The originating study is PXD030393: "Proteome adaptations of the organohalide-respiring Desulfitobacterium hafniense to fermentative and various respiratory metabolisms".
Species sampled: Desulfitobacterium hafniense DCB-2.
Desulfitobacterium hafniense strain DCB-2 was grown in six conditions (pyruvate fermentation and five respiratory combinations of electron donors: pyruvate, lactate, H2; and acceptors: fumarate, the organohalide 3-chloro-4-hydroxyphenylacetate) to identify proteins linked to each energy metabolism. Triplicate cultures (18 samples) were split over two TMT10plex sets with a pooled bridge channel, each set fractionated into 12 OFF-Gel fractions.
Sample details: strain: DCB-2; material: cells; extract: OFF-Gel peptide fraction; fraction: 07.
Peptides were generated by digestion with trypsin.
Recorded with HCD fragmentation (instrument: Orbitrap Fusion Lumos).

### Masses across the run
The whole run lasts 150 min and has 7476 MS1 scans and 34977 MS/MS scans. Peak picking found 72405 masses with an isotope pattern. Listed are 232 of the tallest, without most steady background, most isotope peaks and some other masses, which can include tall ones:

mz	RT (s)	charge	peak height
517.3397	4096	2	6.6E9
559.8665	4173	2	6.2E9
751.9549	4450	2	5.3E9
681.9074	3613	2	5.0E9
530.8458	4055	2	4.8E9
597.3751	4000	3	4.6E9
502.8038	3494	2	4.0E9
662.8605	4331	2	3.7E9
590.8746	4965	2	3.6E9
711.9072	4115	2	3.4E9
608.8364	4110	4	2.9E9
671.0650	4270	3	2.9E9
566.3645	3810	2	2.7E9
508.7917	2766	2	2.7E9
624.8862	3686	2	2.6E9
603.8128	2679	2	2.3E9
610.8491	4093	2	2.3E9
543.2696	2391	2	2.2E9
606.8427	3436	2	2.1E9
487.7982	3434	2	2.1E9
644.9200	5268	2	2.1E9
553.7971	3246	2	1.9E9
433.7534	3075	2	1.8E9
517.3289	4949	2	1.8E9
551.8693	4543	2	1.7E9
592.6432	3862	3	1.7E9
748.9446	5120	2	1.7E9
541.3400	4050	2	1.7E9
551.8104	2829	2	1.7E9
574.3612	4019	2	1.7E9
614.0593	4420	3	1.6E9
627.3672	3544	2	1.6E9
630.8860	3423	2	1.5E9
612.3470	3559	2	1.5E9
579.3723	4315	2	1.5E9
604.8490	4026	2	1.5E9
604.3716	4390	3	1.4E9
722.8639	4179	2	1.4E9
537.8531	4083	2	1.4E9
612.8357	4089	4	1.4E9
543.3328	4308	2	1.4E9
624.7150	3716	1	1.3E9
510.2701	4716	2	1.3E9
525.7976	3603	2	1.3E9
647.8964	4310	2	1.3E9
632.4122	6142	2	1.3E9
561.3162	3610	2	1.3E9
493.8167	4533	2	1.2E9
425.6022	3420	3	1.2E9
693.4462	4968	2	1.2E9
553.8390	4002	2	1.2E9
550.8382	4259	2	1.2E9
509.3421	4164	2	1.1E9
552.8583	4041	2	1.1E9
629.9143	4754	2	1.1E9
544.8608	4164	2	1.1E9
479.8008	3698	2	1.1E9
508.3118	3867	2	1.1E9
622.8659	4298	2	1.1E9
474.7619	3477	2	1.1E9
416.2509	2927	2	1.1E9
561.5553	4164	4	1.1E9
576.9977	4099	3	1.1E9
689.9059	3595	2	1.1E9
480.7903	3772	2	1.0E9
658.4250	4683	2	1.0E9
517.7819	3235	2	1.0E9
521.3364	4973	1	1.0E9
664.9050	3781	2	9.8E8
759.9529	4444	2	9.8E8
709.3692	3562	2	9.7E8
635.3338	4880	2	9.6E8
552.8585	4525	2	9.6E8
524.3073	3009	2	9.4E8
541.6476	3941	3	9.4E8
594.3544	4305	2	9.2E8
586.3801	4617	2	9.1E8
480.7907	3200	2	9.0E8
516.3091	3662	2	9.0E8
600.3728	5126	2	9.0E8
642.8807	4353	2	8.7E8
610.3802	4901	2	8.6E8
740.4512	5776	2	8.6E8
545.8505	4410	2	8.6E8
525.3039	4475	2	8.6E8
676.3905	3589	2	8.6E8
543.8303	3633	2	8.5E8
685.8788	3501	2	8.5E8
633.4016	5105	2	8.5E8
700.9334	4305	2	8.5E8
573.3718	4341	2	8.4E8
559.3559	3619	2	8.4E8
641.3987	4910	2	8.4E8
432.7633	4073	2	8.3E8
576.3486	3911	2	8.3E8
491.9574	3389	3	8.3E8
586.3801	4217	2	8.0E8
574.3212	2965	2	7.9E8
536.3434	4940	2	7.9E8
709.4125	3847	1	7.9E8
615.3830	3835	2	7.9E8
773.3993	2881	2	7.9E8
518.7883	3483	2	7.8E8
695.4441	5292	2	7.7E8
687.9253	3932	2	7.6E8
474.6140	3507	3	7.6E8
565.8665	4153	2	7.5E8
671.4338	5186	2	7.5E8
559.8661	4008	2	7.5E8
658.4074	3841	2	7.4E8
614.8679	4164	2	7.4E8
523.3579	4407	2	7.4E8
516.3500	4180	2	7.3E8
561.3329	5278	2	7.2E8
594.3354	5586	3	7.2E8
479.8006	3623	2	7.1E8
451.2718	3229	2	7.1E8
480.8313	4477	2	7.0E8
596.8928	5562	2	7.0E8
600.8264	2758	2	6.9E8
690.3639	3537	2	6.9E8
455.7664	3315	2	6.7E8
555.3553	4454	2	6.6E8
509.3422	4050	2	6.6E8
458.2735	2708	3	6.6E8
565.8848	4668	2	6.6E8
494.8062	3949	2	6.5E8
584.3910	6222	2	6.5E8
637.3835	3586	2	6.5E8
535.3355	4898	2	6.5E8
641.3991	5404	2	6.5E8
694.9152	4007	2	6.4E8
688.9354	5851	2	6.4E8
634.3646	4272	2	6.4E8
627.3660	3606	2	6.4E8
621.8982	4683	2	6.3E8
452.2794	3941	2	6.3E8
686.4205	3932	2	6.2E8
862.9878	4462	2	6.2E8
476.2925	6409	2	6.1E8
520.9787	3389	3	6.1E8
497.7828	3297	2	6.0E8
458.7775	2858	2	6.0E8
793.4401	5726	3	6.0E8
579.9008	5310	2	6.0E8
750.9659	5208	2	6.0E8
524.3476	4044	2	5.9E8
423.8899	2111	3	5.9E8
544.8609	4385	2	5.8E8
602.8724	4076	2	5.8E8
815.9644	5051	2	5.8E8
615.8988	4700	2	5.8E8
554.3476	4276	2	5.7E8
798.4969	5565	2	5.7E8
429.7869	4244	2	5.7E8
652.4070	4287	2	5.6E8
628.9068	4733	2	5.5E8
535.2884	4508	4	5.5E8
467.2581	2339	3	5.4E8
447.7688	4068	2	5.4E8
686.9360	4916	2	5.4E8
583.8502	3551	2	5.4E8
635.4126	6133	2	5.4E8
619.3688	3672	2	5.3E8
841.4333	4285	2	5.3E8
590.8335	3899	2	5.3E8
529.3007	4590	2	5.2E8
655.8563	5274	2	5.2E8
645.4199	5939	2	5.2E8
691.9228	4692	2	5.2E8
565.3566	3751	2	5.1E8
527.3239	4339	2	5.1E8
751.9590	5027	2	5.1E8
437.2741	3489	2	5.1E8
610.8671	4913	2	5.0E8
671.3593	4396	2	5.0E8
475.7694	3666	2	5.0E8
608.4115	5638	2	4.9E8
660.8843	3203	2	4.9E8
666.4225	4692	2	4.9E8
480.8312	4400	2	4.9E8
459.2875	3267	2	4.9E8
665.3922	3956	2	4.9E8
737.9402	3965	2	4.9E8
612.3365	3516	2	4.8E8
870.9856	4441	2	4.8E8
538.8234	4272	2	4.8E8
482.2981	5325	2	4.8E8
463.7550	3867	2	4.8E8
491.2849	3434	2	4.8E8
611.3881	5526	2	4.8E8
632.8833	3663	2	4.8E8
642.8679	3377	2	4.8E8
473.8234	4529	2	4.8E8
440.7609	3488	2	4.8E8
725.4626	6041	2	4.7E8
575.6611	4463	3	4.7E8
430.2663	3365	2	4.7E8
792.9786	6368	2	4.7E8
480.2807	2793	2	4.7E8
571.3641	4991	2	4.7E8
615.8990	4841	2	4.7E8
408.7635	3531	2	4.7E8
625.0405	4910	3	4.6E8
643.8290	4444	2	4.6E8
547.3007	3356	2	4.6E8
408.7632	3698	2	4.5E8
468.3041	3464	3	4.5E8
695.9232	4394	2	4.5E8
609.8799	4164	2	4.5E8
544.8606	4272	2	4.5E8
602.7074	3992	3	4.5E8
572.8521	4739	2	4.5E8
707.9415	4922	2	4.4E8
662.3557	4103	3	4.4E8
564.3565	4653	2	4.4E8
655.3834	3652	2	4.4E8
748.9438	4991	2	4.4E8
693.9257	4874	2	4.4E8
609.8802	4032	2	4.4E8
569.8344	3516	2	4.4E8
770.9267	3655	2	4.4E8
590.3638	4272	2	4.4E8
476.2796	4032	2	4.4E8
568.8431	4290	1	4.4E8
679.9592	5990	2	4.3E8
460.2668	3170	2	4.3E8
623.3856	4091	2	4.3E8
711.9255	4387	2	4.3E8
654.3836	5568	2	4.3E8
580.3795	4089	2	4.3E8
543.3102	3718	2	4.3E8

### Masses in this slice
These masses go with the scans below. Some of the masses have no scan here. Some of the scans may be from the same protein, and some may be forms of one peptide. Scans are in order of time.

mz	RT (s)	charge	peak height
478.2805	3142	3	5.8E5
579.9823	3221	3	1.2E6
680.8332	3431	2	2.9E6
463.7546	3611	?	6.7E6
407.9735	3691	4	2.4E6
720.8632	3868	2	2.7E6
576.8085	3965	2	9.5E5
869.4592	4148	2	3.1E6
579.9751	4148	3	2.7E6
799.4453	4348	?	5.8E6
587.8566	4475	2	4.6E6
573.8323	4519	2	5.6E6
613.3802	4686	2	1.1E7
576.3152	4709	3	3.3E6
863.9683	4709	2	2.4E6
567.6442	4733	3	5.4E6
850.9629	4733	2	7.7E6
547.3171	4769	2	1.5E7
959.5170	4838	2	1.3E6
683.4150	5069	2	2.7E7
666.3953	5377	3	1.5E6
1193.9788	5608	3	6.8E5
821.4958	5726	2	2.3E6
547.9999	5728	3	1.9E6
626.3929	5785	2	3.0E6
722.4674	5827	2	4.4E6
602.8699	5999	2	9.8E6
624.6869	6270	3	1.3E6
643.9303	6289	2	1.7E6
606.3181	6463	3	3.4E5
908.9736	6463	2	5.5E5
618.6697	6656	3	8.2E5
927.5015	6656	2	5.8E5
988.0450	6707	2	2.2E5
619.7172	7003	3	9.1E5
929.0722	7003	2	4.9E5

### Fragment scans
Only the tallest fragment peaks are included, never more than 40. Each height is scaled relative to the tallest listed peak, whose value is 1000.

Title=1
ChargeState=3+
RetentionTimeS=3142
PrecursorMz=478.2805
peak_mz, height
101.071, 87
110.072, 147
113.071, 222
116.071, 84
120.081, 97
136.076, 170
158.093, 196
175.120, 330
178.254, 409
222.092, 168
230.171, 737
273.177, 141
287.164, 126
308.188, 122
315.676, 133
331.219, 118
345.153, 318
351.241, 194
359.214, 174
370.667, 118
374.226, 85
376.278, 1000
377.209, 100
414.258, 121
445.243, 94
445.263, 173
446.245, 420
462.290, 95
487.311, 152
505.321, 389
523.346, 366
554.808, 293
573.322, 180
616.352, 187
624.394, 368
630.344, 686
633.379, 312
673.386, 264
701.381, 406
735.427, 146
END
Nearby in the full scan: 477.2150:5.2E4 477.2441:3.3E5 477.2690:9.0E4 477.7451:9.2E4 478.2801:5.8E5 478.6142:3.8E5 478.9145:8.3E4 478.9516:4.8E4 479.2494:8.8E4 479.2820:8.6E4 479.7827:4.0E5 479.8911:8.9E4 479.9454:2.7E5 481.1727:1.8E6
Plausible peptides:
1. [TMT6plex]-GSAQGAVQEK[TMT6plex], probability 0.99
Ion assignments: immonium Q = 101.071, cleaved tag = 230.171, y3-H2O²⁺ = 308.188, b2 = 374.226, y1 = 376.278, b3 = 445.263, y2-H2O = 487.311, y2 = 505.321, b4 = 573.322, y3-NH3 = 616.352, b5 = 630.344, y3 = 633.379, a6 = 673.386, b6 = 701.381

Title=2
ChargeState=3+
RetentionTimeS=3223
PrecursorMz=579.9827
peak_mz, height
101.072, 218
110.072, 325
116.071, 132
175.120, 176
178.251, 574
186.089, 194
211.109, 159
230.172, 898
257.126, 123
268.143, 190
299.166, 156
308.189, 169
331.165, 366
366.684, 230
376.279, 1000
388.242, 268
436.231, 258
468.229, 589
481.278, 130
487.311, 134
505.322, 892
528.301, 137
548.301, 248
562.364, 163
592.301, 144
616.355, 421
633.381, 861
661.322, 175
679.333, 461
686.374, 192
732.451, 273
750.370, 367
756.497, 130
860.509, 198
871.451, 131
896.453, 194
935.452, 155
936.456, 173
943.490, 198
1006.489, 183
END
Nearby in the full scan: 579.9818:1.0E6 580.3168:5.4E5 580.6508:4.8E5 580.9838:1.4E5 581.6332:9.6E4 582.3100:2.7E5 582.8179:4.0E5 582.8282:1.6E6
Compared with scan 1, this peptide measures about 305.11 Da heavier. The peaks in common include scan 1's y1, y2 and y3. Shifted by that mass: that scan's b2 to 679.333 (b5 here), b3 to 750.370 (b6 here), b5 to 935.452 (b8 here), b6 to 1006.489 (b9 here).
Plausible peptides:
1. [TMT6plex]-SAM[Oxidation]GSAQGAVQEK[TMT6plex], probability 0.99
Ion assignments: immonium Q = 101.072, QG internal = 186.089, cleaved tag = 230.172, AQG internal = 257.126, y3-H2O²⁺ = 308.189, y1 = 376.279, b2 = 388.242, y2-H2O = 487.311, y2 = 505.322, b4-CH4SO = 528.301, b4 = 592.301, y3-NH3 = 616.355, y3 = 633.381, b5-H2O = 661.322, b5 = 679.333, b6-CH4SO = 686.374, y4 = 732.451, b6 = 750.370, y6 = 860.509, b8-CH4SO = 871.451, b8 = 935.452, b8 13C = 936.456, b9 = 1006.489

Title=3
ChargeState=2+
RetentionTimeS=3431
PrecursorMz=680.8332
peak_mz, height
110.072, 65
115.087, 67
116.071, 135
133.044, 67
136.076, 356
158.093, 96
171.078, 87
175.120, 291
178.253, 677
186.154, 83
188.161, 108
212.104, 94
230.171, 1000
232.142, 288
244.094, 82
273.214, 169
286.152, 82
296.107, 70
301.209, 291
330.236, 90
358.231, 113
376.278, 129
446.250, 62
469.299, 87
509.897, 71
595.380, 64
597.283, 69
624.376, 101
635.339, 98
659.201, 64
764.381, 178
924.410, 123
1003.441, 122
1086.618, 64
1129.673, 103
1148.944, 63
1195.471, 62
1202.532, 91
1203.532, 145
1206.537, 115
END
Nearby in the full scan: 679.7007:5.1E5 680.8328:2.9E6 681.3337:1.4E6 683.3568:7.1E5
Plausible peptides:
1. [TMT6plex]-QYNEC[Carbamidomethyl]YVR, probability 0.75
Ion assignments: immonium C(cam) = 133.044, immonium Y = 136.076, y1-NH3 = 158.093, y1 = 175.120, cleaved tag = 230.171, a1 = 330.236, b1 = 358.231, y4 = 597.283, b3 = 635.339, b4 = 764.381, b5 = 924.410, y7 = 1003.441

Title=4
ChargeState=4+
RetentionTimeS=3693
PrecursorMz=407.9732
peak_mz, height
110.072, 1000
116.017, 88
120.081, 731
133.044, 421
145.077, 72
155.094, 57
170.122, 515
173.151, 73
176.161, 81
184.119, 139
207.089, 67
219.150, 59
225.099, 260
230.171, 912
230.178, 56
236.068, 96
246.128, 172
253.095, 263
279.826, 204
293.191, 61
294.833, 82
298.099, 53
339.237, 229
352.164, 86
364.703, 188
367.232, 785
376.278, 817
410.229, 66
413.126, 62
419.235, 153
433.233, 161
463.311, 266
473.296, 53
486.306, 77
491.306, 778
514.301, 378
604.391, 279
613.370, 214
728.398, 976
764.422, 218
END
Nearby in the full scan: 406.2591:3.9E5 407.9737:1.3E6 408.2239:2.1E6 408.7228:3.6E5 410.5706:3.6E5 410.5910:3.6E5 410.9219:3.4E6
Plausible peptides:
1. [TMT6plex]-HFVDHC[Carbamidomethyl]LDK[TMT6plex], probability 0.99
Ion assignments: immonium H = 110.072, immonium F = 120.081, immonium C(cam) = 133.044, b1²⁺ = 184.119, DH-CO internal = 225.099, cleaved tag = 230.171, DH internal = 253.095, HC[Carbamidomethyl] internal = 298.099, a1 = 339.237, VDH internal = 352.164, b4²⁺ = 364.703, b1 = 367.232, y1 = 376.278, DHC[Carbamidomethyl] internal = 413.126, b5²⁺ = 433.233, y2-H2O = 473.296, a2 = 486.306, y2 = 491.306, b2 = 514.301, y3 = 604.391, b3 = 613.370, b4 = 728.398, y4 = 764.422

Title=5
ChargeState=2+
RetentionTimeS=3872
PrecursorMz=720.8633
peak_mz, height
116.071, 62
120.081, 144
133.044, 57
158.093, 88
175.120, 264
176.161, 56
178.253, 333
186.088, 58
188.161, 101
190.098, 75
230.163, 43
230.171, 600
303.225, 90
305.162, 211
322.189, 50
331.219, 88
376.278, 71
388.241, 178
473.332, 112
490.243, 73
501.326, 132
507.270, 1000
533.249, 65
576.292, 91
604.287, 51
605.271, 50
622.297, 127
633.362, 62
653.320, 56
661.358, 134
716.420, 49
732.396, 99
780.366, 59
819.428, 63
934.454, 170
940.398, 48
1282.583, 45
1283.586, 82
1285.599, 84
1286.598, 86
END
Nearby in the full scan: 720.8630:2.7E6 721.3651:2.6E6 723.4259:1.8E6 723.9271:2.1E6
Plausible peptides:
1. [TMT6plex]-TGIC[Carbamidomethyl]ASN[Deamidated]GQFR, probability 0.99
Ion assignments: immonium F = 120.081, immonium C(cam) = 133.044, y1-NH3 = 158.093, y1 = 175.120, GQ internal = 186.088, cleaved tag = 230.171, a1 = 303.225, y2-NH3 = 305.162, y2 = 322.189, b1 = 331.219, b2 = 388.241, a3 = 473.332, y4-NH3 = 490.243, b3 = 501.326, y4 = 507.270, y5-NH3 = 605.271, y5 = 622.297, a4 = 633.362, b4 = 661.358, b5 = 732.396, y7 = 780.366, b6 = 819.428, b7 = 934.454, y8 = 940.398

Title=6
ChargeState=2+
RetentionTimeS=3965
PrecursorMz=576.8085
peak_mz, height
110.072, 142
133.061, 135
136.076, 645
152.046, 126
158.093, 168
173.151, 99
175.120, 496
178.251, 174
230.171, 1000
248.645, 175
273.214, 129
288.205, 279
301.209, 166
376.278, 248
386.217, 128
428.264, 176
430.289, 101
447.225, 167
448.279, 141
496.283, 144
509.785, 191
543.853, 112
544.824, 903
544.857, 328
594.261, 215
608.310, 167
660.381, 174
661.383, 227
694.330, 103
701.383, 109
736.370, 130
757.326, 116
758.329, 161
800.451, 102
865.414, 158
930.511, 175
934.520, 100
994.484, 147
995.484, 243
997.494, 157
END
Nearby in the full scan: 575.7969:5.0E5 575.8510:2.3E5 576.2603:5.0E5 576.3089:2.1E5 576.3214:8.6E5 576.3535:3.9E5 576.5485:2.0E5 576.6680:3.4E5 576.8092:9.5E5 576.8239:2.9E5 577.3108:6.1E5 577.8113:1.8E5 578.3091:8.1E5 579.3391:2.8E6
Plausible peptides:
1. [TMT6plex]-AFC[Carbamidomethyl]QEIR, probability 0.99
Ion assignments: y1-NH3 = 158.093, y1 = 175.120, cleaved tag = 230.171, a1 = 273.214, y2 = 288.205, b1 = 301.209, b2 = 448.279, b3 = 608.310, b4 = 736.370, b5 = 865.414

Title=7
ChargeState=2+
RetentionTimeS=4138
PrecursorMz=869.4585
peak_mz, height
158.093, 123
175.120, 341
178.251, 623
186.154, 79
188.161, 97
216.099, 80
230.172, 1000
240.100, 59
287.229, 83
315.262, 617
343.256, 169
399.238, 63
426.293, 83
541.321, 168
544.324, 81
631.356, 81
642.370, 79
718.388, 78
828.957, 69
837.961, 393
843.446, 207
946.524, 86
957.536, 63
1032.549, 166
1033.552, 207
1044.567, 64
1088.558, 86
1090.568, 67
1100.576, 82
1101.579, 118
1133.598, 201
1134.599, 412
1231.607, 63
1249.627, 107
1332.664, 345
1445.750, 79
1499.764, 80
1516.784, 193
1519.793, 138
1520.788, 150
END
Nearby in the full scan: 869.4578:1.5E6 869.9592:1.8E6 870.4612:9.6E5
Plausible peptides:
1. [TMT6plex]-IM[Oxidation]DTSNLSSQQLR, probability 0.99
Ion assignments: y1-NH3 = 158.093, y1 = 175.120, cleaved tag = 230.172, a1 = 315.262, b1 = 343.256, y3-NH3 = 399.238, b2-CH4SO = 426.293, b3-CH4SO = 541.321, y4 = 544.324, y5 = 631.356, b4-CH4SO = 642.370, y6 = 718.388, b6-CH4SO = 843.446, y9 = 1032.549, y9 13C = 1033.552, y10 = 1133.598, y11-NH3 = 1231.607

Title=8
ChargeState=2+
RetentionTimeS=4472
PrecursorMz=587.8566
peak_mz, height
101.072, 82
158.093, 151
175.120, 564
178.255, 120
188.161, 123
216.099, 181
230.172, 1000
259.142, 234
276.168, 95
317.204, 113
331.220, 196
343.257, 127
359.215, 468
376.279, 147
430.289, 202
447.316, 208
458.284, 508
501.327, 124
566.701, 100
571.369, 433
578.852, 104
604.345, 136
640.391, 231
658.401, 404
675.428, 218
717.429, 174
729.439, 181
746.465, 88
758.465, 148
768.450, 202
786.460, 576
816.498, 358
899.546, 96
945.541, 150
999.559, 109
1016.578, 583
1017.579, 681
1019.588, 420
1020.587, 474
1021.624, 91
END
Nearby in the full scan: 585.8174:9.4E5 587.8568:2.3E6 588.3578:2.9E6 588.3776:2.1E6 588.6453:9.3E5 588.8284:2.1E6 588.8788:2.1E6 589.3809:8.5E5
Plausible peptides:
1. [TMT6plex]-EVLSQITR, probability 0.99
Ion assignments: immonium Q = 101.072, y1-NH3 = 158.093, y1 = 175.120, SQ internal = 216.099, cleaved tag = 230.172, y2-NH3 = 259.142, y2 = 276.168, a1 = 331.220, b1 = 359.215, a2 = 430.289, b2 = 458.284, b3 = 571.369, parent-H2O²⁺ = 578.852, y5 = 604.345, b4-H2O = 640.391, b4 = 658.401, y6 = 717.429, a5 = 758.465, b5-H2O = 768.450, b5 = 786.460, y7 = 816.498, b6 = 899.546

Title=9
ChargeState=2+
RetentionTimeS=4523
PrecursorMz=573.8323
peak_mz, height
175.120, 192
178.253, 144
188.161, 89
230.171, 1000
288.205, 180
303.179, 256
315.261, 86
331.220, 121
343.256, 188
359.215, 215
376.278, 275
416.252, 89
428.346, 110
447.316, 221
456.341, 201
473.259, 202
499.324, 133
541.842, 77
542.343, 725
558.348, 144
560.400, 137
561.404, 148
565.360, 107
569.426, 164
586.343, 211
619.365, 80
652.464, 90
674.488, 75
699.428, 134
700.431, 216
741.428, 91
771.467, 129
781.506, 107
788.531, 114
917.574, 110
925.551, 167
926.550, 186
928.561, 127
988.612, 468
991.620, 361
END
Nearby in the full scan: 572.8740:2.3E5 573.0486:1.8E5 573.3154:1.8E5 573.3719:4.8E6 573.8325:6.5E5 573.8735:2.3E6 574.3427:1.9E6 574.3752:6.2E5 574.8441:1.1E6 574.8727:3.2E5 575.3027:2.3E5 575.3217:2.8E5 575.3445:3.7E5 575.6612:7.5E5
Plausible peptides:
1. [TMT6plex]-AAIVC[Carbamidomethyl]DLR, probability 0.60
Ion assignments: y1 = 175.120, cleaved tag = 230.171, y2 = 288.205

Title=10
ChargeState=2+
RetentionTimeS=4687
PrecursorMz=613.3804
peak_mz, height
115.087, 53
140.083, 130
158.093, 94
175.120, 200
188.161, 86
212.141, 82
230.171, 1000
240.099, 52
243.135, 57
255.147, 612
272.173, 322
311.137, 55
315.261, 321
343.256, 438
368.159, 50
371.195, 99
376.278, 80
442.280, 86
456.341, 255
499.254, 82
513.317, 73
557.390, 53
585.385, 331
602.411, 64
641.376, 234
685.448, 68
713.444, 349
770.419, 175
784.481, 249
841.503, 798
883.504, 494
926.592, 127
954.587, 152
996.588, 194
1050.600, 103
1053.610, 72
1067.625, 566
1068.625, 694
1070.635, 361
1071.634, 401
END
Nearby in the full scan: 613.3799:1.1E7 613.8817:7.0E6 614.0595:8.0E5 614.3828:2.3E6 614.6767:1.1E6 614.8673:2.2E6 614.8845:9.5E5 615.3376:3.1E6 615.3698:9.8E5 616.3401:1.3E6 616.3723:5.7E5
Plausible peptides:
1. [TMT6plex]-IIEQAGIPR, probability 0.99
Ion assignments: y1-NH3 = 158.093, y1 = 175.120, cleaved tag = 230.171, IE internal = 243.135, y2-NH3 = 255.147, y2 = 272.173, a1 = 315.261, b1 = 343.256, IEQ internal = 371.195, y4 = 442.280, b2 = 456.341, y5 = 513.317, a3 = 557.390, b3 = 585.385, y6 = 641.376, a4 = 685.448, b4 = 713.444, y7 = 770.419, b5 = 784.481, b6 = 841.503, y8 = 883.504, a7 = 926.592, b7 = 954.587

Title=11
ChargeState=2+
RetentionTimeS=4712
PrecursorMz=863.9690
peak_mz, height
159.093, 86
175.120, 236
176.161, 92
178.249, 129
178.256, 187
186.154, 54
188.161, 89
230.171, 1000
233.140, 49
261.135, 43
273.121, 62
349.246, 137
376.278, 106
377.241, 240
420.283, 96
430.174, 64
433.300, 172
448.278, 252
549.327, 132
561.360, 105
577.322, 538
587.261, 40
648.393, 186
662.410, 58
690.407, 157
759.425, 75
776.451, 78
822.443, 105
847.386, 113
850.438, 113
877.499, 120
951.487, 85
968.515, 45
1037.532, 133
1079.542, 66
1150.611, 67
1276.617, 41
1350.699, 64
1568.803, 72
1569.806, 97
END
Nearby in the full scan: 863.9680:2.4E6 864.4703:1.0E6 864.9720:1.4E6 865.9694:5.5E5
Plausible peptides:
1. [TMT6plex]-FAELC[Carbamidomethyl]TQSQGK[TMT6plex], probability 0.99
Ion assignments: cleaved tag = 230.171, SQG internal = 273.121, a1 = 349.246, y1 = 376.278, b1 = 377.241, a2 = 420.283, y2 = 433.300, b2 = 448.278, a3 = 549.327, y3 = 561.360, b3 = 577.322, y4 = 648.393, a4 = 662.410, b4 = 690.407, y5-NH3 = 759.425, y5 = 776.451, a5 = 822.443, b5 = 850.438, y6 = 877.499, b6 = 951.487, y7 = 1037.532, b7 = 1079.542, y8 = 1150.611, b9-H2O = 1276.617, y10 = 1350.699

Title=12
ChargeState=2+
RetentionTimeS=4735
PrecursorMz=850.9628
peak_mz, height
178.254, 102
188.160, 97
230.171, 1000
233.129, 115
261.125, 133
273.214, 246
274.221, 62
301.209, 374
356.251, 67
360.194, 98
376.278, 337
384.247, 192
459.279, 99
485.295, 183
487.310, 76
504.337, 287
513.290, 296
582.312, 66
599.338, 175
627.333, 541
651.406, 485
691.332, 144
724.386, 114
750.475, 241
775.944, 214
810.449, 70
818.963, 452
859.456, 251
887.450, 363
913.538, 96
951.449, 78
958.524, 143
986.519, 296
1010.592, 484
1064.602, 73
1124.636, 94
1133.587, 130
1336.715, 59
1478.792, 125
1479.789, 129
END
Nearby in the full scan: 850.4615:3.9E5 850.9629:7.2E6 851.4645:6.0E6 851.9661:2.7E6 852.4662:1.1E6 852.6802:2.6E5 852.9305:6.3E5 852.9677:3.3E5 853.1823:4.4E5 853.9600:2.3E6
Plausible peptides:
1. [TMT6plex]-AM[Oxidation]ENPYVFQK[TMT6plex], probability 0.99
Ion assignments: cleaved tag = 230.171, PY-CO internal = 233.129, PY internal = 261.125, a1 = 273.214, b1 = 301.209, PYV internal = 360.194, y1 = 376.278, b2-CH4SO = 384.247, y2-NH3 = 487.310, y2 = 504.337, b3-CH4SO = 513.290, b4-CH4SO = 627.333, y3 = 651.406, b4 = 691.332, b5-CH4SO = 724.386, y4 = 750.475, parent-CH4SO²⁺ = 818.963, b6-CH4SO = 887.450, y5 = 913.538, b6 = 951.449, b7-CH4SO = 986.519, y6 = 1010.592, y7 = 1124.636, b8-CH4SO = 1133.587, y9-CH4SO = 1336.715

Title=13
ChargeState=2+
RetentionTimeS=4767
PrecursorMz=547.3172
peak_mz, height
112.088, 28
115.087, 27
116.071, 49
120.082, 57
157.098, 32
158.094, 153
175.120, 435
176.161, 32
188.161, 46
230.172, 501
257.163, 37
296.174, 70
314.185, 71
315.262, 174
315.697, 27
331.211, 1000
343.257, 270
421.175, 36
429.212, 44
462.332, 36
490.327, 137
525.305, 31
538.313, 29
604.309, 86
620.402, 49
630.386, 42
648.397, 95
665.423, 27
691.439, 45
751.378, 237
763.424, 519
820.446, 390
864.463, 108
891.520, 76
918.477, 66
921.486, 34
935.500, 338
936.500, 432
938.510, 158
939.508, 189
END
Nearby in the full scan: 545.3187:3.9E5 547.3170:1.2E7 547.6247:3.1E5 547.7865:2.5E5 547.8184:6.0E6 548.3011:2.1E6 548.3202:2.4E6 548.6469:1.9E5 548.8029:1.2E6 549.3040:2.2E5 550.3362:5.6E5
Plausible peptides:
1. [TMT6plex]-LFGTDGVR, probability 0.99
Ion assignments: immonium R-NH3 = 112.088, immonium F = 120.082, GV internal = 157.098, y1-NH3 = 158.094, y1 = 175.120, cleaved tag = 230.172, y2-NH3 = 257.163, y3-NH3 = 314.185, a1 = 315.262, y3 = 331.211, b1 = 343.257, FGTD internal = 421.175, y4-NH3 = 429.212, a2 = 462.332, b2 = 490.327, parent-H2O²⁺ = 538.313, y6 = 604.309, a4 = 620.402, b4-H2O = 630.386, b4 = 648.397, y7 = 751.378, b5 = 763.424, b6 = 820.446

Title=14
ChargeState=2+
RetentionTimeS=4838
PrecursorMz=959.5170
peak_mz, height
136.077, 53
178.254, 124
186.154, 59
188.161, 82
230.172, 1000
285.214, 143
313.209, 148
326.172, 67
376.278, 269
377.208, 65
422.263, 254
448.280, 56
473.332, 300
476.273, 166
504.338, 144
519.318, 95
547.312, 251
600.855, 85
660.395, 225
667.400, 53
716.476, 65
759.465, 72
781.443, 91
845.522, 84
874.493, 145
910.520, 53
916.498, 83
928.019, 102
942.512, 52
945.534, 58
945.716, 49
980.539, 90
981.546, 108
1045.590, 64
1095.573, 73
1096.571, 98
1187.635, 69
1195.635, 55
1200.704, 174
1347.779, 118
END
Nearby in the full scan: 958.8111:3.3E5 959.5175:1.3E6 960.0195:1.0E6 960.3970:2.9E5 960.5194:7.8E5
Plausible peptides:
1. [TMT6plex]-M[Oxidation]YALVDAQNYQK[TMT6plex], probability 0.99
Ion assignments: immonium Y = 136.077, cleaved tag = 230.172, y1 = 376.278, b1 = 377.208, b2-CH4SO = 476.273, y2 = 504.338, b3-CH4SO = 547.312, b4-CH4SO = 660.395, y3 = 667.400, b5-CH4SO = 759.465, y4 = 781.443, b6-CH4SO = 874.493, b7-CH4SO = 945.534, y6 = 980.539, y6 13C = 981.546, y7 = 1095.573, y7 13C = 1096.571, b9-CH4SO = 1187.635

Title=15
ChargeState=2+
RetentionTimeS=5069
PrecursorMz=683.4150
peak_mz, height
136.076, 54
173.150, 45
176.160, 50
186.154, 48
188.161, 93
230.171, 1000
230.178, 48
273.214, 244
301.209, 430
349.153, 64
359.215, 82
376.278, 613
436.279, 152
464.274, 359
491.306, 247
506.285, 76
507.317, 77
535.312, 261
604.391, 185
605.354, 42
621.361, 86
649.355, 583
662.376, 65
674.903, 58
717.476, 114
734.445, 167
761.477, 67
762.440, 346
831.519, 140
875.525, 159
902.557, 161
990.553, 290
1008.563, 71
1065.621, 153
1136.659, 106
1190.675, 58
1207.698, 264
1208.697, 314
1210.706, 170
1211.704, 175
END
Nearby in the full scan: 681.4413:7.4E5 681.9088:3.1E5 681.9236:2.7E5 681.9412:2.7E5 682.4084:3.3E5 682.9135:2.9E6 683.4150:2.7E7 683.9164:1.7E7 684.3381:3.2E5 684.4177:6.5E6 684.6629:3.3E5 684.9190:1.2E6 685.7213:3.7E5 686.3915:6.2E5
Plausible peptides:
1. [TMT6plex]-AYANLIDK[TMT6plex], probability 0.99
Ion assignments: immonium Y = 136.076, cleaved tag = 230.171, a1 = 273.214, b1 = 301.209, YAN internal = 349.153, y1 = 376.278, a2 = 436.279, b2 = 464.274, y2 = 491.306, a3 = 507.317, b3 = 535.312, y3 = 604.391, a4 = 621.361, b4 = 649.355, parent-NH3²⁺ = 674.903, y4 = 717.476, a5 = 734.445, b5 = 762.440, y5 = 831.519, b6 = 875.525, y6 = 902.557, b7 = 990.553, y7 = 1065.621

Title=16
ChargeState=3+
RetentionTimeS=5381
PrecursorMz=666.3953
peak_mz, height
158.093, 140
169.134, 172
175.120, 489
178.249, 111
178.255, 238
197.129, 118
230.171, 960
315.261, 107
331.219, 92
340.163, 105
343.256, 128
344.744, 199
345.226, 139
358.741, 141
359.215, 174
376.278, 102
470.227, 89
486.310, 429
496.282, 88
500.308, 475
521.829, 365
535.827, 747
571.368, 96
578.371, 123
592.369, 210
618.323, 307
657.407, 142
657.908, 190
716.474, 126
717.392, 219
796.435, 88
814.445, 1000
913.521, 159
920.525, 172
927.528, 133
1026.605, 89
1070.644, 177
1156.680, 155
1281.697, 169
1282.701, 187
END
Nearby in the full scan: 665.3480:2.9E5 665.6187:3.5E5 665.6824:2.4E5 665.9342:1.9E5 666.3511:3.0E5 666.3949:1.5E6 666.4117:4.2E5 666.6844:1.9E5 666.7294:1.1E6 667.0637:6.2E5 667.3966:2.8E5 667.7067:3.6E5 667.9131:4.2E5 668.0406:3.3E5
Plausible peptides:
1. [TMT6plex]-EK[TMT6plex]PWAIPVGSEIGR, probability 0.99
Ion assignments: y1-NH3 = 158.093, PV-CO internal = 169.134, y1 = 175.120, PV internal = 197.129, cleaved tag = 230.171, a1 = 331.219, y3 = 345.226, b2²⁺ = 358.741, b1 = 359.215, PVGSE internal = 470.227, b4²⁺ = 500.308, b5²⁺ = 535.827, b6²⁺ = 592.369, y6 = 618.323, b2 = 716.474, y7 = 717.392, y8-H2O = 796.435, y8 = 814.445, y9 = 927.528, b5 = 1070.644, y12 = 1281.697, y12 13C = 1282.701

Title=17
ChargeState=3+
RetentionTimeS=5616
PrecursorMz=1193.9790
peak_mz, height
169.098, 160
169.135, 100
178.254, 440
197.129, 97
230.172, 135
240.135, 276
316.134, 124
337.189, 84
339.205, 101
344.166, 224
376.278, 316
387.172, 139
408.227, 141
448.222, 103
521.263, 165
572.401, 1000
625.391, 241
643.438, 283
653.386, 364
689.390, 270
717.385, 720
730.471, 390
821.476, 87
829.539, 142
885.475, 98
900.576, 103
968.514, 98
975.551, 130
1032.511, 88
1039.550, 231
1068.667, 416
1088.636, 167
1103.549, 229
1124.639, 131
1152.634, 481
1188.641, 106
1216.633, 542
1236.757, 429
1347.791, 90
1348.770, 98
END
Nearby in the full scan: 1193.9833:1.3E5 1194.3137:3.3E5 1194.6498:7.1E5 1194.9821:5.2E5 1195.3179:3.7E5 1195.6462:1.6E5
Plausible peptides: not identified

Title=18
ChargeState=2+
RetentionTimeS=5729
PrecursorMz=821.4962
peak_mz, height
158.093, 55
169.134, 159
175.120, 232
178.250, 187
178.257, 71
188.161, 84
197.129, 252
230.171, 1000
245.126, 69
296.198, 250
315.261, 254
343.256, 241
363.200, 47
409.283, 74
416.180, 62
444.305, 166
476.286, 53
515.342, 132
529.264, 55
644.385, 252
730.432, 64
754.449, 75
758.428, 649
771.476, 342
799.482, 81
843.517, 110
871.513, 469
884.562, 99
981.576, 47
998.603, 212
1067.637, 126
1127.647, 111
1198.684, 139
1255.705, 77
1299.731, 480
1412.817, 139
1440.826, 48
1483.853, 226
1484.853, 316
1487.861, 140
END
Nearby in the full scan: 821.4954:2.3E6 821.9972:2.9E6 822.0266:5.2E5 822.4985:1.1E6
Plausible peptides:
1. [TMT6plex]-ITAENIPVVITSR, probability 0.99
Ion assignments: y1-NH3 = 158.093, PV-CO internal = 169.134, y1 = 175.120, PV internal = 197.129, cleaved tag = 230.171, y2-NH3 = 245.126, PVV internal = 296.198, a1 = 315.261, b1 = 343.256, y3 = 363.200, IPVV internal = 409.283, TAEN internal = 416.180, b2 = 444.305, y4 = 476.286, b3 = 515.342, b4 = 644.385, a5 = 730.432, y7-NH3 = 754.449, b5 = 758.428, y7 = 771.476, a6 = 843.517, b6 = 871.513, y8 = 884.562, y9-NH3 = 981.576, y9 = 998.603, b8 = 1067.637, y10 = 1127.647, y11 = 1198.684, y12 = 1299.731

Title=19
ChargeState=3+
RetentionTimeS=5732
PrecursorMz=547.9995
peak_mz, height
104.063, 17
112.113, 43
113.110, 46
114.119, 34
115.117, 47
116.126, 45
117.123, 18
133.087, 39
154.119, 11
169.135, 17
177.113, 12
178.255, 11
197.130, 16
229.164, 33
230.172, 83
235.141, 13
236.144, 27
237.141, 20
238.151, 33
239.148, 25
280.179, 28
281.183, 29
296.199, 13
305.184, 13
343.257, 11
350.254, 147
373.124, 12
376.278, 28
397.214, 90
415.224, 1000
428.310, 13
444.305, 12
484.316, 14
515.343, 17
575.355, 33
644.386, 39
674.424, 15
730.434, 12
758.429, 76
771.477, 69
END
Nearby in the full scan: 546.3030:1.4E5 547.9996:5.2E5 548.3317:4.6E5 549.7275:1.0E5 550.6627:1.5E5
Same neutral mass as scan 18, in a different charge state and at about the same time. The peaks in common include that scan's b1, b2, b3, b4, b5 and y7.
Plausible peptides:
1. [TMT6plex]-ITAENIPVVITSR, probability 0.90
Ion assignments: cleaved tag = 230.172, b1 = 343.257, b2 = 444.305, b3 = 515.343, y5 = 575.355, b4 = 644.386, y6 = 674.424, a5 = 730.434, b5 = 758.429, y7 = 771.477

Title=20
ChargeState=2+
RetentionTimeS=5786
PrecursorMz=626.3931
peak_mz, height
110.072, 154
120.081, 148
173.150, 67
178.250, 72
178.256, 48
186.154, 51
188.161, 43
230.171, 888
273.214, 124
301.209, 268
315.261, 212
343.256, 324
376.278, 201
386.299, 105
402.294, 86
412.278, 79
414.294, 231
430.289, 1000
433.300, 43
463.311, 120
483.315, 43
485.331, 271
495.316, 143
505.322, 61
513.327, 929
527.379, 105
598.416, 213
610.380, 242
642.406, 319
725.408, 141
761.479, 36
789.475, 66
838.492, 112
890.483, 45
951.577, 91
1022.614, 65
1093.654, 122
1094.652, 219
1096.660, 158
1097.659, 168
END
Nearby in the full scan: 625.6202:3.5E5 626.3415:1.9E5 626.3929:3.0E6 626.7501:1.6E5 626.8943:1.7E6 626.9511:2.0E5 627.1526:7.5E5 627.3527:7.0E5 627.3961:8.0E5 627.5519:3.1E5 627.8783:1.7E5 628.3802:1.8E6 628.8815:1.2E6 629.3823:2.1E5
Plausible peptides:
1. [TMT6plex]-ALLDFSK[TMT6plex], probability 0.99
Ion assignments: immonium F = 120.081, cleaved tag = 230.171, a1 = 273.214, b1 = 301.209, y1 = 376.278, a2 = 386.299, b2 = 414.294, y2 = 463.311, b3 = 527.379, y3 = 610.380, b4 = 642.406, y4 = 725.408, a5 = 761.479, b5 = 789.475, y5 = 838.492, y6 = 951.577

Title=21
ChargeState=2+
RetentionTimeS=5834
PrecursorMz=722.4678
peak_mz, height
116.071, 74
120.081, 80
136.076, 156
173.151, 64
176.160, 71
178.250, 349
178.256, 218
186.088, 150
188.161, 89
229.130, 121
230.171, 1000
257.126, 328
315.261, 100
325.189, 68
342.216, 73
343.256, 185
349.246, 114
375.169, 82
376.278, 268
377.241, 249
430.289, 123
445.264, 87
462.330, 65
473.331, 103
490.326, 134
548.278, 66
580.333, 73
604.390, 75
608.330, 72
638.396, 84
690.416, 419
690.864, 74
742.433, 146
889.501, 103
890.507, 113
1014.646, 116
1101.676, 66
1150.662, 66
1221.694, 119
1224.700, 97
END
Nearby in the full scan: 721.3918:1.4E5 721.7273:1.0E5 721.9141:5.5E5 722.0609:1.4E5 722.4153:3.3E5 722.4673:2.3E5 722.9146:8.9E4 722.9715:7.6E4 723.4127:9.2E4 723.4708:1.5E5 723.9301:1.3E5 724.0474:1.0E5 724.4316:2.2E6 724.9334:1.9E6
Plausible peptides:
1. [TMT6plex]-LSPSLIEVK[TMT6plex], probability 0.70
Ion assignments: cleaved tag = 230.171, a1 = 315.261, b1 = 343.256, y1 = 376.278, b2 = 430.289, y3 = 604.390, y7 = 1014.646, y8 = 1101.676

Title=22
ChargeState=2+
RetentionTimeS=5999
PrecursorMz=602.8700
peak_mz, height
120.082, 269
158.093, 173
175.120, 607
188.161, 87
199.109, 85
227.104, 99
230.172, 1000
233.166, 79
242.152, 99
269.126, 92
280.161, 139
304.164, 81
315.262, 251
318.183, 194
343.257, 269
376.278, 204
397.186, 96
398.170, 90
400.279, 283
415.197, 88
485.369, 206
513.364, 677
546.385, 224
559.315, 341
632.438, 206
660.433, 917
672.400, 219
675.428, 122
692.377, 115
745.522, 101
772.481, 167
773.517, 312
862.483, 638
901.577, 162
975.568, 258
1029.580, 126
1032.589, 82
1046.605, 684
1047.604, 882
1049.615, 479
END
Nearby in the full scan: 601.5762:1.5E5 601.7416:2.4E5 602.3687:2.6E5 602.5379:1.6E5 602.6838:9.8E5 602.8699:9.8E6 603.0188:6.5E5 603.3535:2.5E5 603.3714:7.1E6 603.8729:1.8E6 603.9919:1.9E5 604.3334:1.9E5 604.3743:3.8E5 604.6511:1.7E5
Plausible peptides:
1. [TMT6plex]-IGLFLQER, probability 0.99
Ion assignments: immonium F = 120.082, y1-NH3 = 158.093, y1 = 175.120, cleaved tag = 230.172, LQ internal = 242.152, y2 = 304.164, a1 = 315.262, GLF internal = 318.183, b1 = 343.257, b2 = 400.279, y3-NH3 = 415.197, a3 = 485.369, b3 = 513.364, a4 = 632.438, b4 = 660.433, y5 = 692.377, a5 = 745.522, b5 = 773.517, y7 = 862.483, b6 = 901.577

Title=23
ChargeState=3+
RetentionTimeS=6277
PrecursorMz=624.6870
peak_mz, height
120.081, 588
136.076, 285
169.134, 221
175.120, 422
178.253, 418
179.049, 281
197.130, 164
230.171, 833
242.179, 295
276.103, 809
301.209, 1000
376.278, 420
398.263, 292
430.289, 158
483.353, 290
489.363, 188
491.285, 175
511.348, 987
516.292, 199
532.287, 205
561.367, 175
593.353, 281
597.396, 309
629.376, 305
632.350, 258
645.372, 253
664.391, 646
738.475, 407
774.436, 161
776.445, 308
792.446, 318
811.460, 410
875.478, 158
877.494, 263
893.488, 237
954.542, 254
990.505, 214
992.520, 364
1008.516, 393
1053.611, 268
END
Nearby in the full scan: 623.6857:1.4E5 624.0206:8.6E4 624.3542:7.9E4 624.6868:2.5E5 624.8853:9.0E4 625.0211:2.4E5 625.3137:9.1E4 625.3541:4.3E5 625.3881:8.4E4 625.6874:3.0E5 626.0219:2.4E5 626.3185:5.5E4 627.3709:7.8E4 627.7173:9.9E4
Plausible peptides:
1. [TMT6plex]-FNLTSAPM[Oxidation]EFIK[TMT6plex], probability 0.55
Ion assignments: immonium F = 120.081, cleaved tag = 230.171, y1 = 376.278, y2 = 489.363, b2 = 491.285, y7-NH3²⁺ = 532.287, b5-H2O = 774.436, b5 = 792.446, y6-NH3 = 992.520

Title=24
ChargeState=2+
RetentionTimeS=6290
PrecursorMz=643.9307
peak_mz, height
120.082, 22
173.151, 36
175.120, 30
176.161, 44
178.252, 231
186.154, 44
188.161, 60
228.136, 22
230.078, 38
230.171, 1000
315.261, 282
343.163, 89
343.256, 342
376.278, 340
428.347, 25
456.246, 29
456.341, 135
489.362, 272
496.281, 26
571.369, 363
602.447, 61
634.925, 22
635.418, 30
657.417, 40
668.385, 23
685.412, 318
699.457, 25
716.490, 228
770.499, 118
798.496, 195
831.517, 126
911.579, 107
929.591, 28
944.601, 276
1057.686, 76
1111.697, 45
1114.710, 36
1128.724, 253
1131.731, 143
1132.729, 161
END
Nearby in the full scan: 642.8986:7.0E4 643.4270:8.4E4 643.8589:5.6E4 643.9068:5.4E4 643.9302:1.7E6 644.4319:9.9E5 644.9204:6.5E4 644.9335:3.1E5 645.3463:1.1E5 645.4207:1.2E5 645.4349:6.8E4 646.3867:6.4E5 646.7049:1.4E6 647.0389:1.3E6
Plausible peptides:
1. [TMT6plex]-ILDNILK[TMT6plex], probability 0.99
Ion assignments: NI internal = 228.136, DN internal = 230.078, cleaved tag = 230.171, a1 = 315.261, LDN internal = 343.163, b1 = 343.256, y1 = 376.278, a2 = 428.347, LDNI internal = 456.246, b2 = 456.341, y2 = 489.362, b3 = 571.369, y3 = 602.447, parent-H2O²⁺ = 634.925, parent-NH3²⁺ = 635.418, a4 = 657.417, b4-NH3 = 668.385, b4 = 685.412, y4-NH3 = 699.457, y4 = 716.490, a5 = 770.499, b5 = 798.496, y5 = 831.517, b6 = 911.579, y6 = 944.601

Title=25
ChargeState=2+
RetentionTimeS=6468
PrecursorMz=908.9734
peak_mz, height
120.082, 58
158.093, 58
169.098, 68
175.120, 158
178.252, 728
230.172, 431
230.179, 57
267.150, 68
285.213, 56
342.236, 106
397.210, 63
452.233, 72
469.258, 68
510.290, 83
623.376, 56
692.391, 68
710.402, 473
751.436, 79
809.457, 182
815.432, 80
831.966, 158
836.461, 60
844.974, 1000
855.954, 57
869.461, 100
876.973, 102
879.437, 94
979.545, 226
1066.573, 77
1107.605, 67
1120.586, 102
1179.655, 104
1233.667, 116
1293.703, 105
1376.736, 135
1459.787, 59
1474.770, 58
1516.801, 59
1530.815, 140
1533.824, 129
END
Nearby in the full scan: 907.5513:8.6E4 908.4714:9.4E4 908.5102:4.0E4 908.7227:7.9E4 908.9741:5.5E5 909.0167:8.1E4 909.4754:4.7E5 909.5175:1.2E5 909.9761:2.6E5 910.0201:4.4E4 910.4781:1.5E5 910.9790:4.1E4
Plausible peptides:
1. [TMT6plex]-M[Oxidation]M[Oxidation]NLQLDQIFFR, probability 0.99
Ion assignments: immonium F = 120.082, y1-NH3 = 158.093, y1 = 175.120, cleaved tag = 230.172, y3-NH3 = 452.233, y3 = 469.258, y5 = 710.402, b5-CH4SO = 815.432, parent-CH4SO²⁺ = 876.973, b5 = 879.437, y8 = 1066.573, y9 = 1179.655, y10 = 1293.703, y11-CH4SO = 1376.736

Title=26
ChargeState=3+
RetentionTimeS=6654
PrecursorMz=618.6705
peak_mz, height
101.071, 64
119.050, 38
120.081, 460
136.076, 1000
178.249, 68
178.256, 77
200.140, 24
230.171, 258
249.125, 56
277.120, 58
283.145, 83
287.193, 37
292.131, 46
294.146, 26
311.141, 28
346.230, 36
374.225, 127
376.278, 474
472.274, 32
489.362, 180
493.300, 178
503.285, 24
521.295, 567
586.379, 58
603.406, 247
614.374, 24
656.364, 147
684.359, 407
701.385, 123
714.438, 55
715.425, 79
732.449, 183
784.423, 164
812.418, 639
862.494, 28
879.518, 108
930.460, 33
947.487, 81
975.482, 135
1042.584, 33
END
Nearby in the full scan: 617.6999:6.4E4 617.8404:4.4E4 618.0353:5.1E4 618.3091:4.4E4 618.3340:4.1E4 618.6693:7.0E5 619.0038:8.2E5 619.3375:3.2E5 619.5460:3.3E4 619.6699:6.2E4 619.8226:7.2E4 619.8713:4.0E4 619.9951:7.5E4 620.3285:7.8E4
Plausible peptides:
1. [TMT6plex]-GSFYQYFENLK[TMT6plex], probability 0.99
Ion assignments: immonium Q = 101.071, immonium F = 120.081, immonium Y = 136.076, cleaved tag = 230.171, FE-CO internal = 249.125, FE internal = 277.120, FY-CO internal = 283.145, b1 = 287.193, YQ internal = 292.131, FY internal = 311.141, a2 = 346.230, b2 = 374.225, y1 = 376.278, y2 = 489.362, a3 = 493.300, b3-H2O = 503.285, b3 = 521.295, y3-NH3 = 586.379, y3 = 603.406, a4 = 656.364, b4 = 684.359, y4-H2O = 714.438, y4-NH3 = 715.425, y4 = 732.449, a5 = 784.423, b5 = 812.418, y5-NH3 = 862.494, y5 = 879.518, a6 = 947.487, b6 = 975.482, y6 = 1042.584

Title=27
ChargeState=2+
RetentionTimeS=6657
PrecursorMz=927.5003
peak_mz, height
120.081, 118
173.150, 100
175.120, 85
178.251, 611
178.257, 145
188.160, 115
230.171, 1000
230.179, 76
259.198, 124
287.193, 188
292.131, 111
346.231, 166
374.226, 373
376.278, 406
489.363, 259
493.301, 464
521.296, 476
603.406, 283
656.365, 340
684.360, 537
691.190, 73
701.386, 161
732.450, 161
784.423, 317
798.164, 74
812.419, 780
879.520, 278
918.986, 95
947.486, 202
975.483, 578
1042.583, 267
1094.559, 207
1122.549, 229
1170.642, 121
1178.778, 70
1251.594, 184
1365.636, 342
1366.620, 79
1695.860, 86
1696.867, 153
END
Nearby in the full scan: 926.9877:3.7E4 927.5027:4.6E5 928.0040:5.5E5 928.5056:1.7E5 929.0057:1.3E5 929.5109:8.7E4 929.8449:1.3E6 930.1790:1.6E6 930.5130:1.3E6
Same neutral mass as scan 26, in a different charge state and at about the same time. Recurring here: scan 26's b5, b6, y1, y2, y3, y4, y5 and y6.
Plausible peptides:
1. [TMT6plex]-GSFYQYFENLK[TMT6plex], probability 0.99
Ion assignments: immonium F = 120.081, cleaved tag = 230.171, a1 = 259.198, b1 = 287.193, YQ internal = 292.131, a2 = 346.231, b2 = 374.226, y1 = 376.278, y2 = 489.363, a3 = 493.301, b3 = 521.296, y3 = 603.406, a4 = 656.365, b4 = 684.360, y4 = 732.450, a5 = 784.423, b5 = 812.419, y5 = 879.520, parent-NH3²⁺ = 918.986, a6 = 947.486, b6 = 975.483, y6 = 1042.583, a7 = 1094.559, b7 = 1122.549, y7 = 1170.642, b8 = 1251.594, b9 = 1365.636

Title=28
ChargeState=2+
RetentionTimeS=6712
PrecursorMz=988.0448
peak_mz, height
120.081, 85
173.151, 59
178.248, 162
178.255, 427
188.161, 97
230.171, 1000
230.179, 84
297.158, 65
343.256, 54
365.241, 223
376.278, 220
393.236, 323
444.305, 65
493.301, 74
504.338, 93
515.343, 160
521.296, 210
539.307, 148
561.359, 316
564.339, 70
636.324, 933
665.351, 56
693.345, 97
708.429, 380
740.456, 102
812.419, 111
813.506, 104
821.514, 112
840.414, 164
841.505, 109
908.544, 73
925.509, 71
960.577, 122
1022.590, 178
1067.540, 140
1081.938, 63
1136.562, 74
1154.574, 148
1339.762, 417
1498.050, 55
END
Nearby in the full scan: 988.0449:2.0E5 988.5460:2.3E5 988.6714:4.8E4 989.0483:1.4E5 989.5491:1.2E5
Plausible peptides:
1. [TMT6plex]-YQN[Deamidated]GFINSIFGQK[TMT6plex], probability 0.99
Ion assignments: immonium F = 120.081, cleaved tag = 230.171, a1 = 365.241, y1 = 376.278, b1 = 393.236, a2 = 493.301, y2 = 504.338, b2 = 521.296, y3 = 561.359, b3 = 636.324, a4 = 665.351, b4 = 693.345, y4 = 708.429, a5 = 812.419, y5 = 821.514, b5 = 840.414, y6 = 908.544, y7 = 1022.590, b7 = 1067.540, b8-H2O = 1136.562, b8 = 1154.574, y10 = 1339.762

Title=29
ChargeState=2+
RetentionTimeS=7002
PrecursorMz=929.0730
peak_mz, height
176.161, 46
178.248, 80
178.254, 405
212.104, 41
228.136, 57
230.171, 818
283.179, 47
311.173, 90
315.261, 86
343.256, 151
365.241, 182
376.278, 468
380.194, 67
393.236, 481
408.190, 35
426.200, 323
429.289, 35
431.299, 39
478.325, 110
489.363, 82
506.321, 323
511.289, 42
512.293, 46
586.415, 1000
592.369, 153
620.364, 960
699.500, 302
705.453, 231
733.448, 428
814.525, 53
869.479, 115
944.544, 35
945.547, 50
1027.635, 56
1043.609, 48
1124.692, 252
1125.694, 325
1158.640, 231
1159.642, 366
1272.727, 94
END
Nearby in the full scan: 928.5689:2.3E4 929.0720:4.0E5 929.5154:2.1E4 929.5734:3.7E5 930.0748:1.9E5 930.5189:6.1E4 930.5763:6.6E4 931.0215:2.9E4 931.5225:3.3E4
Plausible peptides:
1. [TMT6plex]-YLNLPGGVDIPLK[TMT6plex], probability 0.99
Ion assignments: PGG internal = 212.104, LN internal = 228.136, cleaved tag = 230.171, PGGV internal = 311.173, a1 = 365.241, y1 = 376.278, b1 = 393.236, PGGVD internal = 426.200, a2 = 478.325, y2 = 489.363, b2 = 506.321, y3 = 586.415, a3 = 592.369, b3 = 620.364, y4 = 699.500, a4 = 705.453, b4 = 733.448, y5 = 814.525, b7 = 944.544, y8 = 1027.635, b8 = 1043.609, y9 = 1124.692, y9 13C = 1125.694, b9 = 1158.640

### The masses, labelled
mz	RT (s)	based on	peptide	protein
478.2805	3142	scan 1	[TMT6plex]-GSAQGAVQEK[TMT6plex]	Uncharacterized protein (B8FYG5)
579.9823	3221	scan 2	[TMT6plex]-SAM[Oxidation]GSAQGAVQEK[TMT6plex]	Uncharacterized protein (B8FYG5)
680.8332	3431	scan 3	[TMT6plex]-QYNEC[Carbamidomethyl]YVR (uncertain)	Nuclease SbcCD subunit C (B8FW38), if the peptide is right
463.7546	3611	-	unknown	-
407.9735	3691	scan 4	[TMT6plex]-HFVDHC[Carbamidomethyl]LDK[TMT6plex]	Metal-sensitive transcriptional repressor (B8FX32)
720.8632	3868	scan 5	[TMT6plex]-TGIC[Carbamidomethyl]ASN[Deamidated]GQFR	Polyprenyl synthetase (Q251U4)
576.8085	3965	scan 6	[TMT6plex]-AFC[Carbamidomethyl]QEIR	DUF3893 domain-containing protein (B8FVS6)
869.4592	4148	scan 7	[TMT6plex]-IM[Oxidation]DTSNLSSQQLR	Dhaf_4722
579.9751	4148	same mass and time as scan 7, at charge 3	[TMT6plex]-IM[Oxidation]DTSNLSSQQLR	Dhaf_4722
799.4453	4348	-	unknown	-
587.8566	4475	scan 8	[TMT6plex]-EVLSQITR	Nuclease SbcCD subunit C (B8FW38)
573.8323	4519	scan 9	[TMT6plex]-AAIVC[Carbamidomethyl]DLR (uncertain)	Dhaf_4722, if the peptide is right
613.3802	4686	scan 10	[TMT6plex]-IIEQAGIPR	Transcriptional regulator, TetR family (B8FXS1)
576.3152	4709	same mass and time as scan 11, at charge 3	[TMT6plex]-FAELC[Carbamidomethyl]TQSQGK[TMT6plex]	Dhaf_4722
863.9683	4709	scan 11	[TMT6plex]-FAELC[Carbamidomethyl]TQSQGK[TMT6plex]	Dhaf_4722
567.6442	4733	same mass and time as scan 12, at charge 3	[TMT6plex]-AM[Oxidation]ENPYVFQK[TMT6plex]	glmM
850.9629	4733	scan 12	[TMT6plex]-AM[Oxidation]ENPYVFQK[TMT6plex]	glmM
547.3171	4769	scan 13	[TMT6plex]-LFGTDGVR	glmM
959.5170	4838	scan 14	[TMT6plex]-M[Oxidation]YALVDAQNYQK[TMT6plex]	Uncharacterized protein (B8FYG5)
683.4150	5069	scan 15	[TMT6plex]-AYANLIDK[TMT6plex]	Uncharacterized protein (B8FYG5)
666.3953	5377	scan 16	[TMT6plex]-EK[TMT6plex]PWAIPVGSEIGR	glmM
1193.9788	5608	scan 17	unknown	-
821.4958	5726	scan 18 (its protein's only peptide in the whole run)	[TMT6plex]-ITAENIPVVITSR	asparaginase (B8G030) (rests on one peptide)
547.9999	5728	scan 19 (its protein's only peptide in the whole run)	[TMT6plex]-ITAENIPVVITSR	asparaginase (B8G030) (rests on one peptide)
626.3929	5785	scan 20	[TMT6plex]-ALLDFSK[TMT6plex]	DUF3893 domain-containing protein (B8FVS6)
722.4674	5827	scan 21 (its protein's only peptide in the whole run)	[TMT6plex]-LSPSLIEVK[TMT6plex] (uncertain)	Uncharacterized protein (B8FT04), if the peptide is right (rests on one peptide)
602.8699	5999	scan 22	[TMT6plex]-IGLFLQER	Dhaf_4722
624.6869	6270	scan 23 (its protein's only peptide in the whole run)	[TMT6plex]-FNLTSAPM[Oxidation]EFIK[TMT6plex] (uncertain)	Arsenical resistance operon trans-acting repressor ArsD (B8G133), if the peptide is right (rests on one peptide)
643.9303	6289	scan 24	[TMT6plex]-ILDNILK[TMT6plex]	Metal-sensitive transcriptional repressor (B8FX32)
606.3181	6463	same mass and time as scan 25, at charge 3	[TMT6plex]-M[Oxidation]M[Oxidation]NLQLDQIFFR	Polyprenyl synthetase (Q251U4)
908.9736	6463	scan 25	[TMT6plex]-M[Oxidation]M[Oxidation]NLQLDQIFFR	Polyprenyl synthetase (Q251U4)
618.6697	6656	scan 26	[TMT6plex]-GSFYQYFENLK[TMT6plex]	Transcriptional regulator, TetR family (B8FXS1)
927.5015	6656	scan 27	[TMT6plex]-GSFYQYFENLK[TMT6plex]	Transcriptional regulator, TetR family (B8FXS1)
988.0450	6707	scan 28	[TMT6plex]-YQN[Deamidated]GFINSIFGQK[TMT6plex]	Uncharacterized protein (B8FYG5)
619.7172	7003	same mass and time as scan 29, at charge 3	[TMT6plex]-YLNLPGGVDIPLK[TMT6plex]	DUF3893 domain-containing protein (B8FVS6)
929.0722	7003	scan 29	[TMT6plex]-YLNLPGGVDIPLK[TMT6plex]	DUF3893 domain-containing protein (B8FVS6)

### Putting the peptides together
- Scans 1, 2, 14, 15 and 28: 5 peptides of Uncharacterized protein (Dhaf_0992, B8FYG5). These scans cover residues 98-105, 308-320, 378-390 and 421-432 of its 533 residues.
- Scans 4 and 24: 2 peptides of Metal-sensitive transcriptional repressor (Dhaf_0855, B8FX32). These scans cover residues 57-65 and 80-86 of its 89 residues.
- Scans 5 and 25: 2 peptides of Polyprenyl synthetase (DSY0159, Q251U4). These scans cover residues 1-12 and 137-147 of its 319 residues.
- Scans 6, 20 and 29: 3 peptides of DUF3893 domain-containing protein (Dhaf_0647, B8FVS6). These scans cover residues 147-166 and 609-615 of its 854 residues.
- Scans 7, 11 and 22: 3 peptides of Nucleotide-binding protein Dhaf_4722 (Dhaf_4722, B8FYW5). These scans cover residues 45-55, 140-152 and 269-276 of its 297 residues. Scan 9 may belong here too.
- Scans 10, 26 and 27: 2 peptides of Transcriptional regulator, TetR family (Dhaf_4675, B8FXS1). These scans cover residues 38-57 of its 217 residues.
- Scans 12, 13 and 16: 3 peptides of Phosphoglucosamine mutase (glmM, Q24NW7). These scans cover residues 4-11, 135-148 and 383-392 of its 445 residues.